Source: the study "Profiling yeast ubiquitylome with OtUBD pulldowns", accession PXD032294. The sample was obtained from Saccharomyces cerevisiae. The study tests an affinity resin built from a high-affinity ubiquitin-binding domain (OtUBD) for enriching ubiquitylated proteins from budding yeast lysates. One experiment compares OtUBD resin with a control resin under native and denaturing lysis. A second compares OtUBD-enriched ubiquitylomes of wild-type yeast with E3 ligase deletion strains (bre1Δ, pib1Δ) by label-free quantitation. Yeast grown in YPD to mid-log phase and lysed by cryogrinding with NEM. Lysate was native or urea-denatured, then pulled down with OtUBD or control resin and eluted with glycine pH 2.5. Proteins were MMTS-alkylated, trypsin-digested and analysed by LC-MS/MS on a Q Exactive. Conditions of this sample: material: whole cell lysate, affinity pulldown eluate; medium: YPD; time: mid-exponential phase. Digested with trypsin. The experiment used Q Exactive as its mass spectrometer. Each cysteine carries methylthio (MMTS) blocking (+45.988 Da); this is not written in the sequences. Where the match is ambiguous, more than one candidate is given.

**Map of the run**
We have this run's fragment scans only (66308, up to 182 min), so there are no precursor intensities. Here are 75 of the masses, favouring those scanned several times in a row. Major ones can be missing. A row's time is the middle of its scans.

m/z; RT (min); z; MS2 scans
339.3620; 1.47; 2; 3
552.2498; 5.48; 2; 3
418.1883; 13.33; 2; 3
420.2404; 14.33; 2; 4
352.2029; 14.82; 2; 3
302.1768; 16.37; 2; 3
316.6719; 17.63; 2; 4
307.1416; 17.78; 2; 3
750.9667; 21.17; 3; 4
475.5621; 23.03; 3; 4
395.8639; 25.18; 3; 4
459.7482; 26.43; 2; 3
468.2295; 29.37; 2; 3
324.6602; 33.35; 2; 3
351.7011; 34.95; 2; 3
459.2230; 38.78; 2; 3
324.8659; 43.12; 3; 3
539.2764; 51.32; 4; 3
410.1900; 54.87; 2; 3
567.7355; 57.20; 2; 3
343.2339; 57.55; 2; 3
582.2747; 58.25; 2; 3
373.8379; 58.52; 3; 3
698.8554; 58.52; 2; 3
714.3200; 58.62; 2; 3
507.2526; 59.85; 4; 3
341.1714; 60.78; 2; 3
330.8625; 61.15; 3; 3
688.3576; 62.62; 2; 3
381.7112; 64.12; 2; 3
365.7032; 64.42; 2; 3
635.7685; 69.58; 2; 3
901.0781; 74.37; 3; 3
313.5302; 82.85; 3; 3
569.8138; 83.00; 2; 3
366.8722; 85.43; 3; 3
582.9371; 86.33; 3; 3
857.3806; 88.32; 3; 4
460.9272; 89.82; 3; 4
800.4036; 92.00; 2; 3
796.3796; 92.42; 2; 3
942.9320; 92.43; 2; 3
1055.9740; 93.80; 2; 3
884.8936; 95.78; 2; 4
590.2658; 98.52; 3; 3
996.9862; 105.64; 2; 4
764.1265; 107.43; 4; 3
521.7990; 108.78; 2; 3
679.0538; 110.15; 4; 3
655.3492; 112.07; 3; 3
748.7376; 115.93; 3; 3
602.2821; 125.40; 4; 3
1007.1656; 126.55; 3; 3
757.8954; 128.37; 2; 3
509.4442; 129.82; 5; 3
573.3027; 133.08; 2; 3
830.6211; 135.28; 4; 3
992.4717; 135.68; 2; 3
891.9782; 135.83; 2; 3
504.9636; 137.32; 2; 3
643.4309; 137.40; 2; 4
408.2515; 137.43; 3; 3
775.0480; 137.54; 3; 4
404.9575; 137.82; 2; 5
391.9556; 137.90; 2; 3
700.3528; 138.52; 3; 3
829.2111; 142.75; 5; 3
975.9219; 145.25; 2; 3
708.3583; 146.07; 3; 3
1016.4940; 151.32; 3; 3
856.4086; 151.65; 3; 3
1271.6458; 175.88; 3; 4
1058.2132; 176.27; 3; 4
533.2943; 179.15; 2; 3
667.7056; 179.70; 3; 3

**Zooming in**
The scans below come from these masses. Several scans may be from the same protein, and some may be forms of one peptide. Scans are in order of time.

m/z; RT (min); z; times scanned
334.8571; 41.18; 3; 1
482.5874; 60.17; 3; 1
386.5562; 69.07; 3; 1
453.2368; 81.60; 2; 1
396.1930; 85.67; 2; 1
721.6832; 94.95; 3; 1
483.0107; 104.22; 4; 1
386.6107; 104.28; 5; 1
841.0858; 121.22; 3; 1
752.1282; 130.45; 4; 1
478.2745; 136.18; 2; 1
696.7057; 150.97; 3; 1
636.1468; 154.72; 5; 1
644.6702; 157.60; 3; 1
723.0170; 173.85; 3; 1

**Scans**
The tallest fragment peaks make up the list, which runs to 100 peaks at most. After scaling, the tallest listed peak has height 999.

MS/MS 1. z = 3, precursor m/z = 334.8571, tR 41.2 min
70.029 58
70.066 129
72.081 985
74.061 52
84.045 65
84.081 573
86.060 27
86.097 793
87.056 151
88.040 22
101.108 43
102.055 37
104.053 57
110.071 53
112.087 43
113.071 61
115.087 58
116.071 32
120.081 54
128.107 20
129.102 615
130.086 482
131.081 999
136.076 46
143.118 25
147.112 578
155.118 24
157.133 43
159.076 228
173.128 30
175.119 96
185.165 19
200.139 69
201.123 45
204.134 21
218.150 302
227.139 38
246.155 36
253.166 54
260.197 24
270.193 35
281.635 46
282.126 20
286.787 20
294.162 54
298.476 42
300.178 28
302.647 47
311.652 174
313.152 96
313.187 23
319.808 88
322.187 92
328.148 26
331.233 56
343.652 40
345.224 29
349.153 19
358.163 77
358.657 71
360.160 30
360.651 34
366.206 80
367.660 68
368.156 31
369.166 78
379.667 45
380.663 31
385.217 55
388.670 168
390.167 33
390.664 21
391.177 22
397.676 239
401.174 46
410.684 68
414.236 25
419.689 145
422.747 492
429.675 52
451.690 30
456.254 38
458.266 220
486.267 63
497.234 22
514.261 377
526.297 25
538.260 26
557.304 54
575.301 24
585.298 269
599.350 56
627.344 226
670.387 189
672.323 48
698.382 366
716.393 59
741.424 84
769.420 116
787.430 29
Peptide call: SAIRDEIAK (0.99)
From: 26S proteasome regulatory subunit RPN12 (RPN12, P32496)
Labelled peaks: 74.061 [y1(2+)] | 84.045 [imm(E-18)] | 84.081 [imm(K-17)] | 86.097 [imm(L/I)] | 88.040 [imm(D)] | 101.108 [imm(K)] | 102.055 [imm(E)] | 112.087 [imm(R-17)] | 129.102 [y1-18] | 130.086 [y1-17] | 131.081 [a2] | 147.112 [y1] | 159.076 [b2] | 200.139 [y2-18] | 201.123 [y2-17] | 218.150 [y2] | 331.233 [y3] | 358.163 [DEI internal] | 366.206 [y6(2+)] | 385.217 [IRD internal] | 401.174 [RDE internal] | 414.236 [y7-17(2+)] | 422.747 [y7(2+)] | 456.254 [AIRD internal] | 458.266 [y8(2+)] | 514.261 [IRDE internal] | 575.301 [y5] | 672.323 [b6]

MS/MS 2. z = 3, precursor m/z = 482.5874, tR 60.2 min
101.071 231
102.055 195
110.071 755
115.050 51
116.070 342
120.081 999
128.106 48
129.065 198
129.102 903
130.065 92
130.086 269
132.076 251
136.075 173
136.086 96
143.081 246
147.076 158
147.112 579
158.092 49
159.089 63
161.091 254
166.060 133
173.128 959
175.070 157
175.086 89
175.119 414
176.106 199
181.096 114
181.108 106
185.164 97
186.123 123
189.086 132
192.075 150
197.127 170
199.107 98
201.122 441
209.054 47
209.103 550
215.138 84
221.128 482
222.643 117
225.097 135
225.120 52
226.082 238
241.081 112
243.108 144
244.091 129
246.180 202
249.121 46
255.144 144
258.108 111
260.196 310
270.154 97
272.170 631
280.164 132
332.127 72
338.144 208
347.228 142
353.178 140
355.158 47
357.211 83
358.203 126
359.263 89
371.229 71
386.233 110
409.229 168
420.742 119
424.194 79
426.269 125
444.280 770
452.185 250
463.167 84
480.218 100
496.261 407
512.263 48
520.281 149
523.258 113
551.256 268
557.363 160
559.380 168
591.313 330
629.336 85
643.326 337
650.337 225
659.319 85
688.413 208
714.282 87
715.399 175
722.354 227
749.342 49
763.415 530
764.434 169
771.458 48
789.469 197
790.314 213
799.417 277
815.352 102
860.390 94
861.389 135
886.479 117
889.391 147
Peptide call: STNEKDDVLPTVK (0.99)
From: UBP3-associated protein BRE5 (BRE5, P53741)
Labelled peaks: 102.055 [imm(E)] | 129.102 [y1-18] | 130.086 [y1-17] | 147.112 [y1] | 161.091 [a2] | 189.086 [b2] | 222.643 [y4(2+)] | 246.180 [y2] | 347.228 [y3] | 386.233 [y7(2+)] | 426.269 [y4-18] | 444.280 [y4] | 557.363 [y5] | 629.336 [y11(2+)] | 771.458 [y7] | 790.314 [b7] | 861.389 [a8] | 886.479 [y8] | 889.391 [b8]

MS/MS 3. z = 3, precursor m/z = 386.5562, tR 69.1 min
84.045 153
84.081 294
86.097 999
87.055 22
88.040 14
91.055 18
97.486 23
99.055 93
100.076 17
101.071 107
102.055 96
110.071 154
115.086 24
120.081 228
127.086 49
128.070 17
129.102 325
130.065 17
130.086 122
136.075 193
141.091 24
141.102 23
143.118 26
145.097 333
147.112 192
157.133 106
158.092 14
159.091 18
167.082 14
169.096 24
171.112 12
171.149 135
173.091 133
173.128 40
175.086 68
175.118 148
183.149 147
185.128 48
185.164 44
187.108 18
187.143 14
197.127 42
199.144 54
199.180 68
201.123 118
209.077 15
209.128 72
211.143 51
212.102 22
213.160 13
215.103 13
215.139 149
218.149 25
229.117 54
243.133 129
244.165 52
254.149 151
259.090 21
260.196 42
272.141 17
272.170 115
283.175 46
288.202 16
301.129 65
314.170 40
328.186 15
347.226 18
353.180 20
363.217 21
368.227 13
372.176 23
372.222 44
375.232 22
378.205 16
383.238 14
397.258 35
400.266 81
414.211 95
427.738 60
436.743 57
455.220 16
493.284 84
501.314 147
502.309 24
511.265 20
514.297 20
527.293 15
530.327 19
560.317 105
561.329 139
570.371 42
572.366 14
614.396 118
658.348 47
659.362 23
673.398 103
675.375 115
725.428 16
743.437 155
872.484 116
Peptide call: TALEELTKPR (0.99)
From: FKBP12-associated protein 1 (FAP1, P53971)
Labelled peaks: 84.045 [imm(E-18)] | 84.081 [imm(K-17)] | 86.097 [imm(L/I)] | 102.055 [imm(E)] | 145.097 [a2] | 158.092 [y1-17] | 173.091 [b2] | 175.118 [y1] | 272.170 [y2] | 314.170 [ALE internal] | 363.217 [y6-18(2+)] | 372.176 [LEE internal] | 372.222 [y6(2+)] | 383.238 [y3-17] | 400.266 [y3] | 427.738 [y7-18(2+)] | 436.743 [y7(2+)] | 493.284 [y8(2+)] | 501.314 [y4] | 614.396 [y5] | 725.428 [y6-18] | 743.437 [y6] | 872.484 [y7]

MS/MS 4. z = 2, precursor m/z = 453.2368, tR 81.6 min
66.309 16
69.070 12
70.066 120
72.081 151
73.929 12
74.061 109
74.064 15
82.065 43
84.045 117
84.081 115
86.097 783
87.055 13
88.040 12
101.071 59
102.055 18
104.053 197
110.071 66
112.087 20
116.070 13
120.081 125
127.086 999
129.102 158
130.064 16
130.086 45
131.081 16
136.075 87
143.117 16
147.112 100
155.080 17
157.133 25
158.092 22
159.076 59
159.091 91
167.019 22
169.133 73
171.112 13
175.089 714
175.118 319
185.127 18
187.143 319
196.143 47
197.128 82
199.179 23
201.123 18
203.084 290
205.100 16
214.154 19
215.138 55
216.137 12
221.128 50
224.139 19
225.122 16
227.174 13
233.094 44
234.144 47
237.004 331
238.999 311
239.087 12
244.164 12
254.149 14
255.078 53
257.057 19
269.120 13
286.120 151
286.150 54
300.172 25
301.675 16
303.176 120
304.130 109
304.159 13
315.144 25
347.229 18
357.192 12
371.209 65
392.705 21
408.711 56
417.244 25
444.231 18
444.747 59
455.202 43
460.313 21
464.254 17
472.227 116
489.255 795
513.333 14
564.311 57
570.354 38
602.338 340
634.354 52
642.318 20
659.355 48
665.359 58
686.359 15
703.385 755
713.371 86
Peptide call: AMTIWQR (0.99)
From: UPF0674 endoplasmic reticulum membrane protein YNR021W (YNR021W, P53723)
Labelled peaks: 74.061 [imm(T)] | 84.045 [imm(Q-17)] | 86.097 [imm(L/I)] | 101.071 [imm(Q)] | 104.053 [imm(M)] | 112.087 [imm(R-17)] | 158.092 [y1-17] | 159.091 [imm(W)] | 175.089 [a2] | 175.118 [y1] | 187.143 [TI-28 internal] | 197.128 [TI-18 internal] | 203.084 [b2] | 205.100 [MT-28 internal] | 215.138 [TI internal] | 233.094 [MT internal] | 286.120 [b3-18] | 286.150 [y2-17] | 301.675 [y4(2+)] | 303.176 [y2] | 304.130 [b3] | 315.144 [WQ internal] | 408.711 [y6-18(2+)] | 444.231 [parent-18(2+)] | 472.227 [y3-17] | 489.255 [y3] | 602.338 [y4] | 686.359 [y5-17] | 703.385 [y5]

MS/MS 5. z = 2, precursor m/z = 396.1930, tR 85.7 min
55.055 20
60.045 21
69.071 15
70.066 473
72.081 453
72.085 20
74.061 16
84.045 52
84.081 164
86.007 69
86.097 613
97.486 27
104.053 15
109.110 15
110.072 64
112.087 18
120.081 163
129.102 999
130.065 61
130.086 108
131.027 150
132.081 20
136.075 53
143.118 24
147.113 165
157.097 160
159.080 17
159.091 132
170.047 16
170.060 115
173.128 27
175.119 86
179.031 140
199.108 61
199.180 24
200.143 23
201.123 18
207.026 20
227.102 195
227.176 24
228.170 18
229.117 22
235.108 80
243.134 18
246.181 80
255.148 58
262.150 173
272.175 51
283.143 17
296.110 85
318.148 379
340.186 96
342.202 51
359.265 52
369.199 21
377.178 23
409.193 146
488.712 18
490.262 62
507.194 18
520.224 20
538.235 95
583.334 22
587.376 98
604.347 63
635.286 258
Peptide call: GVPELCK (0.99)
From: Phosphoserine phosphatase (SER2, P42941)
Labelled peaks: 70.066 [imm(P)] | 72.081 [imm(V)] | 84.045 [imm(E-18)] | 84.081 [imm(K-17)] | 86.097 [imm(L/I)] | 129.102 [a2] | 130.086 [y1-17] | 147.113 [y1] | 157.097 [b2] | 199.108 [PE-28 internal] | 227.102 [PE internal] | 243.134 [EL internal] | 296.110 [y2] | 318.148 [y5(2+)] | 340.186 [PEL internal] | 409.193 [y3] | 520.224 [y4-18] | 538.235 [y4] | 635.286 [y5]

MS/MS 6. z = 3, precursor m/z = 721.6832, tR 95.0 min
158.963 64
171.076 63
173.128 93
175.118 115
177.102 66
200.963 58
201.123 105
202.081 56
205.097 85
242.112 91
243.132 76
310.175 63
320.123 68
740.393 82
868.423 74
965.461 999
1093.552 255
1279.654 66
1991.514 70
Peptide call: FGDSNYSLSVKPSYTVQDR (0.90)
From: DNA mismatch repair protein MLH1 (MLH1, P38920)
Labelled peaks: 173.128 [SL-28 internal] | 175.118 [y1] | 177.102 [a2] | 201.123 [SL internal] | 202.081 [SN internal] | 205.097 [b2] | 320.123 [b3] | 740.393 [y13(2+)] | 868.423 [y7] | 965.461 [y8] | 1093.552 [y9] | 1279.654 [y11]

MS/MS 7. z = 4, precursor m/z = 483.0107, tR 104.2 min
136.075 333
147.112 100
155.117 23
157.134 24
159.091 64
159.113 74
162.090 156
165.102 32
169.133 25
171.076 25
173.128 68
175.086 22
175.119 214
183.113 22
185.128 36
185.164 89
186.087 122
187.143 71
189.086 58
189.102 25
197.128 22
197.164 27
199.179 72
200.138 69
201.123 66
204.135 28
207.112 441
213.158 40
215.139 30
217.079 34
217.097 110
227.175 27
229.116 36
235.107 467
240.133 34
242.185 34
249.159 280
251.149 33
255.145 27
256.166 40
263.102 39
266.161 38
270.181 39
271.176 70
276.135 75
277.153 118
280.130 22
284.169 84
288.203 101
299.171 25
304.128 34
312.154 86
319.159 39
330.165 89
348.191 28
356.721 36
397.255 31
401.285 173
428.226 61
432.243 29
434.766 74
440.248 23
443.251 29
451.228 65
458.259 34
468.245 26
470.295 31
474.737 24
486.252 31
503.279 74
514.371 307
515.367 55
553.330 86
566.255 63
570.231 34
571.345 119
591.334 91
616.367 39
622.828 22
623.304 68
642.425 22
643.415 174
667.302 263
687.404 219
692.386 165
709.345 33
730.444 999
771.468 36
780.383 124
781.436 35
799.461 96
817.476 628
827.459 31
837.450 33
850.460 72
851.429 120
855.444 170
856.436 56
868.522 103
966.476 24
Peptide call: LKLDTIDFQYTGHLHK (0.99)
From: UBP3-associated protein BRE5 (BRE5, P53741)
Labelled peaks: 136.075 [imm(Y)] | 147.112 [y1] | 169.133 [b3-18(2+)] | 242.185 [b2] | 266.161 [y2-18] | 284.169 [y2] | 397.255 [y3] | 428.226 [y7(2+)] | 470.295 [b4] | 553.330 [b5-18] | 571.345 [b5] | 591.334 [y5] | 623.304 [y10(2+)] | 692.386 [y6] | 781.436 [b7-18] | 799.461 [b7] | 855.444 [y7] | 966.476 [y8-17]

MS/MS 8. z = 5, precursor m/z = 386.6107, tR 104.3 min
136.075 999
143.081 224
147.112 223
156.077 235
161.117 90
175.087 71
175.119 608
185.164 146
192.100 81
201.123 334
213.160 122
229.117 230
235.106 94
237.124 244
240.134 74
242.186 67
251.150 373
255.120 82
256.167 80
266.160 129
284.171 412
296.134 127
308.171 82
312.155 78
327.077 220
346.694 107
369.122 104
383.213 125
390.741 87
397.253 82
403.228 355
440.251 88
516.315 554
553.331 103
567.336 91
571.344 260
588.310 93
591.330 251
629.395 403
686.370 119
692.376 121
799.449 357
Same neutral mass as scan 7, at another charge and at about the same time. Recurring here: that scan's b2, b5, b7, y1, y2, y3, y5 and y6.
Peptide call: LKLDTIDFQYTGHLHK (0.99)
From: UBP3-associated protein BRE5 (BRE5, P53741)
Labelled peaks: 136.075 [imm(Y)] | 147.112 [y1] | 242.186 [b2] | 266.160 [y2-18] | 284.171 [y2] | 296.134 [TGH internal] | 308.171 [GHL internal] | 346.694 [y6(2+)] | 397.253 [y3] | 553.331 [b5-18] | 571.344 [b5] | 591.330 [y5] | 692.376 [y6] | 799.449 [b7]

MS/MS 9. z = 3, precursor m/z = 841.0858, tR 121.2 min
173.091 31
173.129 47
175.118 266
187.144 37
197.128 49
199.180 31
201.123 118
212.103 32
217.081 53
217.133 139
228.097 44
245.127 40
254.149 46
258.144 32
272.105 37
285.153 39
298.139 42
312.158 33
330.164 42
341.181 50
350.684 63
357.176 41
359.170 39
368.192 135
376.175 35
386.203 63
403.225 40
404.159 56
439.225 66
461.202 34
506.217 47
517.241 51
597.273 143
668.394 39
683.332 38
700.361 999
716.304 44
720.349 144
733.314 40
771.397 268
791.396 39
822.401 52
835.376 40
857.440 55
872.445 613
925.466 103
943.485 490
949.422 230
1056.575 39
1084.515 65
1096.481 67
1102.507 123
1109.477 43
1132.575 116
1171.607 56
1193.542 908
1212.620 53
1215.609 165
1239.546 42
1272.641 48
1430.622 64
Peptide call: ASSISTNKPESLIPFNDTIESDR (0.90)
From: DNA mismatch repair protein MLH1 (MLH1, P38920)
Labelled peaks: 175.118 [y1] | 228.097 [b3-18] | 330.164 [ESL internal] | 341.181 [b4-18] | 359.170 [y3-18] | 386.203 [b8-18(2+)] | 506.217 [y4] | 597.273 [y10(2+)] | 720.349 [y6] | 771.397 [b8-18] | 835.376 [y7] | 949.422 [y8] | 1084.515 [b11-18] | 1096.481 [y9] | 1193.542 [y10] | 1215.609 [b12]

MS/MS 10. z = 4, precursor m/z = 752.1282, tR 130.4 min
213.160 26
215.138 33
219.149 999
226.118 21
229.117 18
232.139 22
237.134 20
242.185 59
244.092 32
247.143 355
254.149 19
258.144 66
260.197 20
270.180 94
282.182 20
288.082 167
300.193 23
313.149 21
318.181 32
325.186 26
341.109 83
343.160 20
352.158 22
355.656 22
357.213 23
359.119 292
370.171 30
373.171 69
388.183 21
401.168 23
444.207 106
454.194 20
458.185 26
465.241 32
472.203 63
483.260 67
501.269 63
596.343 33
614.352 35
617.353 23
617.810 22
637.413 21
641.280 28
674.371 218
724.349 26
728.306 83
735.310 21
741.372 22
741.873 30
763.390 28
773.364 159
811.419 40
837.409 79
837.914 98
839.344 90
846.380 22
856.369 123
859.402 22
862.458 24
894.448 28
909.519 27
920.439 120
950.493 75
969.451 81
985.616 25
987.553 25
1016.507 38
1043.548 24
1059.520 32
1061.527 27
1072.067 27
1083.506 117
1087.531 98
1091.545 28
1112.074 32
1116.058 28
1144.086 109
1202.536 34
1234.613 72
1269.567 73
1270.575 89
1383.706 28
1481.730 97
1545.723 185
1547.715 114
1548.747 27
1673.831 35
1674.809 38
Peptide call: not identified

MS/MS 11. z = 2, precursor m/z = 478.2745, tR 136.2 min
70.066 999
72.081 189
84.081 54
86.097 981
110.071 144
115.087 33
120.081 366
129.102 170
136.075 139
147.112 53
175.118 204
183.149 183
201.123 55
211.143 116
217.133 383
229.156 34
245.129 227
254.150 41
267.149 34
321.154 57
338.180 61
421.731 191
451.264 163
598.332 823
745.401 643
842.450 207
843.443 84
Peptide call: LPFFIYR (0.99)
From: DNA mismatch repair protein MLH1 (MLH1, P38920)
Labelled peaks: 70.066 [imm(P)] | 86.097 [imm(L/I)] | 120.081 [imm(F)] | 136.075 [imm(Y)] | 175.118 [y1] | 183.149 [a2] | 211.143 [b2] | 217.133 [PF-28 internal] | 245.129 [PF internal] | 321.154 [y2-17] | 338.180 [y2] | 421.731 [y6(2+)] | 451.264 [y3] | 598.332 [y4] | 745.401 [y5] | 842.450 [y6]

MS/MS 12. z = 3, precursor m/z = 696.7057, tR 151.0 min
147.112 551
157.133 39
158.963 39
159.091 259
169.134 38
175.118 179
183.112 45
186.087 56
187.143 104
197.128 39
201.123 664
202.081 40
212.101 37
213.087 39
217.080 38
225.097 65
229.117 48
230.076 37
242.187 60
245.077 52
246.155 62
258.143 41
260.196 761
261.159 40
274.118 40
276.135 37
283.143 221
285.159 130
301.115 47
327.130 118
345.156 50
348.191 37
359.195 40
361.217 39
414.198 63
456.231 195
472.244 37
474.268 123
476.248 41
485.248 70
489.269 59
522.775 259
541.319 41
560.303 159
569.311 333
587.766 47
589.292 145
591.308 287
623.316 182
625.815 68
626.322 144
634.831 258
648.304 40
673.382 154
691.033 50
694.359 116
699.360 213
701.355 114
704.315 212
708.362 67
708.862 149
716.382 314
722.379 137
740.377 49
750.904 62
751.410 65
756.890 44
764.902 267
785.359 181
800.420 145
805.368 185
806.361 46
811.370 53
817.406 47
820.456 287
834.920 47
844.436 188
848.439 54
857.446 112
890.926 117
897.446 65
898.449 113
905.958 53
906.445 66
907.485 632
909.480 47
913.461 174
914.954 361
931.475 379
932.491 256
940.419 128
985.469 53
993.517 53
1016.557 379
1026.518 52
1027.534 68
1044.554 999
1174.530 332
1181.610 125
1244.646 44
Peptide call: RGNQIFQSLHSFLANDLK (0.99)
From: UPF0674 endoplasmic reticulum membrane protein YNR021W (YNR021W, P53723)
Labelled peaks: 147.112 [y1] | 183.112 [SL-18 internal] | 186.087 [AN internal] | 201.123 [SL internal] | 202.081 [ND-28 internal] | 225.097 [HS internal] | 230.076 [ND internal] | 242.187 [y2-18] | 260.196 [y2] | 261.159 [IF internal] | 276.135 [FQ internal] | 285.159 [b5(2+)] | 301.115 [AND internal] | 348.191 [SFL internal] | 414.198 [LAND internal] | 456.231 [b4] | 472.244 [y4-17] | 476.248 [IFQS internal] | 489.269 [y4] | 522.775 [b9(2+)] | 541.319 [a5] | 560.303 [y5] | 569.311 [b5] | 591.308 [b10(2+)] | 625.815 [b11-18(2+)] | 626.322 [b11-17(2+)] | 634.831 [b11(2+)] | 673.382 [y6] | 691.033 [parent-17(3+)] | 699.360 [b6-17] | 708.362 [b12(2+)] | 716.382 [b6] | 764.902 [b13(2+)] | 800.420 [b14(2+)] | 820.456 [y7] | 844.436 [b7] | 848.439 [b15-18(2+)] | 857.446 [b15(2+)] | 905.958 [b16-18(2+)] | 906.445 [b16-17(2+)] | 907.485 [y8] | 913.461 [b8-18] | 914.954 [b16(2+)] | 931.475 [b8] | 1016.557 [a9] | 1026.518 [y9-18] | 1027.534 [b9-17] | 1044.554 [b9] | 1181.610 [b10] | 1244.646 [y11]
Another precursor seems to contribute: DIPNDVHDFIGQM(+15.99)LPHEYYFYR (4+, m/z 697.07): 175.118 [y1] | 229.117 [b2] | 485.248 [y3] | 811.370 [y5] | 940.419 [y6] | 1174.530 [y8]

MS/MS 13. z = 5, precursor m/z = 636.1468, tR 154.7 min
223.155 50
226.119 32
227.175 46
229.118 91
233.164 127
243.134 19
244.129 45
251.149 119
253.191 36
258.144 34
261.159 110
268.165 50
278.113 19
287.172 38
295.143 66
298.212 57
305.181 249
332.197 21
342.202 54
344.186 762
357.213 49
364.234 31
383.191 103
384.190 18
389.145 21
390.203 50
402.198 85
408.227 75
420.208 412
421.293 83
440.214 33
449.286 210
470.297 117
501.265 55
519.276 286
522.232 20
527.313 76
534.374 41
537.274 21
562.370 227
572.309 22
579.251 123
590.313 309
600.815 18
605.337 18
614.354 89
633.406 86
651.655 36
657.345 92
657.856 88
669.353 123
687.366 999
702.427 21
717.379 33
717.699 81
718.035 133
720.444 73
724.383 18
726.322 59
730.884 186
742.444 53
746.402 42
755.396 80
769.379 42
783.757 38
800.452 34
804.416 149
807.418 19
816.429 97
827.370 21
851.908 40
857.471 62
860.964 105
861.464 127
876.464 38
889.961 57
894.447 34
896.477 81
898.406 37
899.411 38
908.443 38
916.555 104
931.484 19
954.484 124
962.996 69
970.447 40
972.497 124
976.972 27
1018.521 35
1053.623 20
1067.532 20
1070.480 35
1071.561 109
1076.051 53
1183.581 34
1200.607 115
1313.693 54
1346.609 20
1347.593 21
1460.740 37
Peptide call: VVLHIASPVHFNTTDFEKDLLIPAVN(+0.98)GTK (0.98)
From: Putative uncharacterized oxidoreductase YGL039W (YGL039W, P53183)
Labelled peaks: 223.155 [LH-28 internal] | 227.175 [LL internal] | 229.118 [DL internal] | 244.129 [KD internal] | 251.149 [LH internal] | 258.144 [EK internal] | 268.165 [PAV internal] | 287.172 [y3-18] | 305.181 [y3] | 342.202 [DLL internal] | 344.186 [y7(2+)] | 357.213 [KDL internal] | 364.234 [LHI internal] | 383.191 [PAVN(+0.98) internal] | 402.198 [y4-18] | 420.208 [y4] | 421.293 [a4] | 440.214 [PAVN(+0.98)G internal] | 449.286 [b4] | 470.297 [KDLL internal] | 501.265 [y5-18] | 519.276 [y5] | 527.313 [b10(2+)] | 534.374 [a5] | 562.370 [b5] | 590.313 [y6] | 633.406 [b6] | 669.353 [y7-18] | 687.366 [y7] | 702.427 [b7-18] | 717.699 [b19(3+)] | 718.035 [b19(3+) iso1] | 720.444 [b7] | 755.396 [b20(3+)] | 800.452 [y8] | 807.418 [b15-18(2+)] | 816.429 [b15(2+)] | 889.961 [b16(2+)] | 916.555 [b9] | 954.484 [b17(2+)] | 1053.623 [b10] | 1067.532 [b19-17(2+)] | 1076.051 [b19(2+)]

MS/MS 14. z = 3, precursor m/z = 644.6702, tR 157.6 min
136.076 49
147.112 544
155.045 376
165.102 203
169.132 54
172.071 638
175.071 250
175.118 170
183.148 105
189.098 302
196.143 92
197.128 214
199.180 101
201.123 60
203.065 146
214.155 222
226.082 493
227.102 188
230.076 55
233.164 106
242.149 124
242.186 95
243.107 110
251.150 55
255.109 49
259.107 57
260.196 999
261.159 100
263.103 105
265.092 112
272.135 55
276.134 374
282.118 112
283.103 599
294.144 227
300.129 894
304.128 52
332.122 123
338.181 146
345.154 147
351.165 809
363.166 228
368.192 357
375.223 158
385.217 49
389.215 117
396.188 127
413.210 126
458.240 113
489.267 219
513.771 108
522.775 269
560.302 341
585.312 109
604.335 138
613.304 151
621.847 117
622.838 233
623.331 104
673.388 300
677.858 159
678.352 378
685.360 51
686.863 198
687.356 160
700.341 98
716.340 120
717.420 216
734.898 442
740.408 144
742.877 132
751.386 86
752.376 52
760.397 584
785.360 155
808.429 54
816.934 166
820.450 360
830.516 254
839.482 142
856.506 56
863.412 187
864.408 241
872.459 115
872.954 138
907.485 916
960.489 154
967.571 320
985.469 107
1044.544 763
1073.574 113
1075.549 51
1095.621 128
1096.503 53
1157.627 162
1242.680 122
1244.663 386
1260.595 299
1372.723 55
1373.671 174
Relative to scan 12, the neutral mass is about 156.11 Da lighter. The peaks in common include that scan's y1, y2, y4, y5, y6, y7, y8 and y11. Moved by the same mass: scan 12's b4 to 300.129 (b3 here), b5 to 413.210 (b4 here).
Peptide call: GNQIFQSLHSFLANDLK (0.99)
From: UPF0674 endoplasmic reticulum membrane protein YNR021W (YNR021W, P53723)
Labelled peaks: 147.112 [y1] | 155.045 [b2-17] | 172.071 [b2] | 201.123 [SL internal] | 214.155 [QI-28 internal] | 230.076 [ND internal] | 233.164 [IF-28 internal] | 242.149 [QI internal] | 242.186 [y2-18] | 243.107 [NQ internal] | 251.150 [LH internal] | 260.196 [y2] | 261.159 [IF internal] | 272.135 [a3] | 276.134 [FQ internal] | 282.118 [b3-18] | 283.103 [b3-17] | 300.129 [b3] | 338.181 [SLH internal] | 345.154 [FQS-18 internal] | 363.166 [FQS internal] | 375.223 [y3] | 385.217 [a4] | 389.215 [QIF internal] | 396.188 [b4-17] | 413.210 [b4] | 489.267 [y4] | 513.771 [y9-18(2+)] | 522.775 [y9(2+)] | 560.302 [y5] | 622.838 [y11(2+)] | 673.388 [y6] | 751.386 [y13-18(2+)] | 760.397 [y13(2+)] | 808.429 [y14-17(2+)] | 816.934 [y14(2+)] | 820.450 [y7] | 872.459 [y15-17(2+)] | 872.954 [y15-17(2+) iso1] | 907.485 [y8] | 1044.544 [y9] | 1157.627 [y10] | 1244.663 [y11]

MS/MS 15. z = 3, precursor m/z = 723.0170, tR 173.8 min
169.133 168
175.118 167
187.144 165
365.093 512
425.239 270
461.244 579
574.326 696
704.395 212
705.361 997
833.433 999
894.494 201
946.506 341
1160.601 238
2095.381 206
Peptide call: SCQMTTPVIDVIQMLTQGR (0.90)
From: 5'-AMP-activated protein kinase subunit gamma (SNF4, P12904)
Labelled peaks: 175.118 [y1] | 365.093 [b3] | 425.239 [PVID internal] | 461.244 [y4] | 574.326 [y5] | 705.361 [y6] | 833.433 [y7] | 946.506 [y8] | 1160.601 [y10]

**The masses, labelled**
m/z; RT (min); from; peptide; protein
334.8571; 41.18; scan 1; SAIRDEIAK; RPN12
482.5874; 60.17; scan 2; STNEKDDVLPTVK; BRE5
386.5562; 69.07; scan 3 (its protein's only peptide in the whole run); TALEELTKPR; FAP1 (rests on one peptide)
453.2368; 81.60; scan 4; AMTIWQR; YNR021W
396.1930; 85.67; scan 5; GVPELCK; SER2
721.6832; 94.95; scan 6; FGDSNYSLSVKPSYTVQDR; MLH1
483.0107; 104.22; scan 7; LKLDTIDFQYTGHLHK; BRE5
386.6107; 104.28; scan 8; LKLDTIDFQYTGHLHK; BRE5
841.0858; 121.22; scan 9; ASSISTNKPESLIPFNDTIESDR; MLH1
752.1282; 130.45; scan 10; unknown; -
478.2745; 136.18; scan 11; LPFFIYR; MLH1
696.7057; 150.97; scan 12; RGNQIFQSLHSFLANDLK; YNR021W
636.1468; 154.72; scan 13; VVLHIASPVHFNTTDFEKDLLIPAVN(+0.98)GTK; YGL039W
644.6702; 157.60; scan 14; GNQIFQSLHSFLANDLK; YNR021W
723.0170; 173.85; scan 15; SCQMTTPVIDVIQMLTQGR; SNF4

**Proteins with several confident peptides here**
- Scans 2, 7 and 8: 2 peptides of UBP3-associated protein BRE5 (BRE5, P53741). These scans cover residues 46-58 and 81-96 of its 515 residues.
- Scans 4, 12 and 14: 3 peptides of UPF0674 endoplasmic reticulum membrane protein YNR021W (YNR021W, P53723). These scans cover residues 33-39 and 72-89 of its 404 residues.
- Scans 6, 9 and 11: 3 peptides of DNA mismatch repair protein MLH1 (MLH1, P38920). These scans cover residues 194-212, 345-367 and 666-672 of its 769 residues.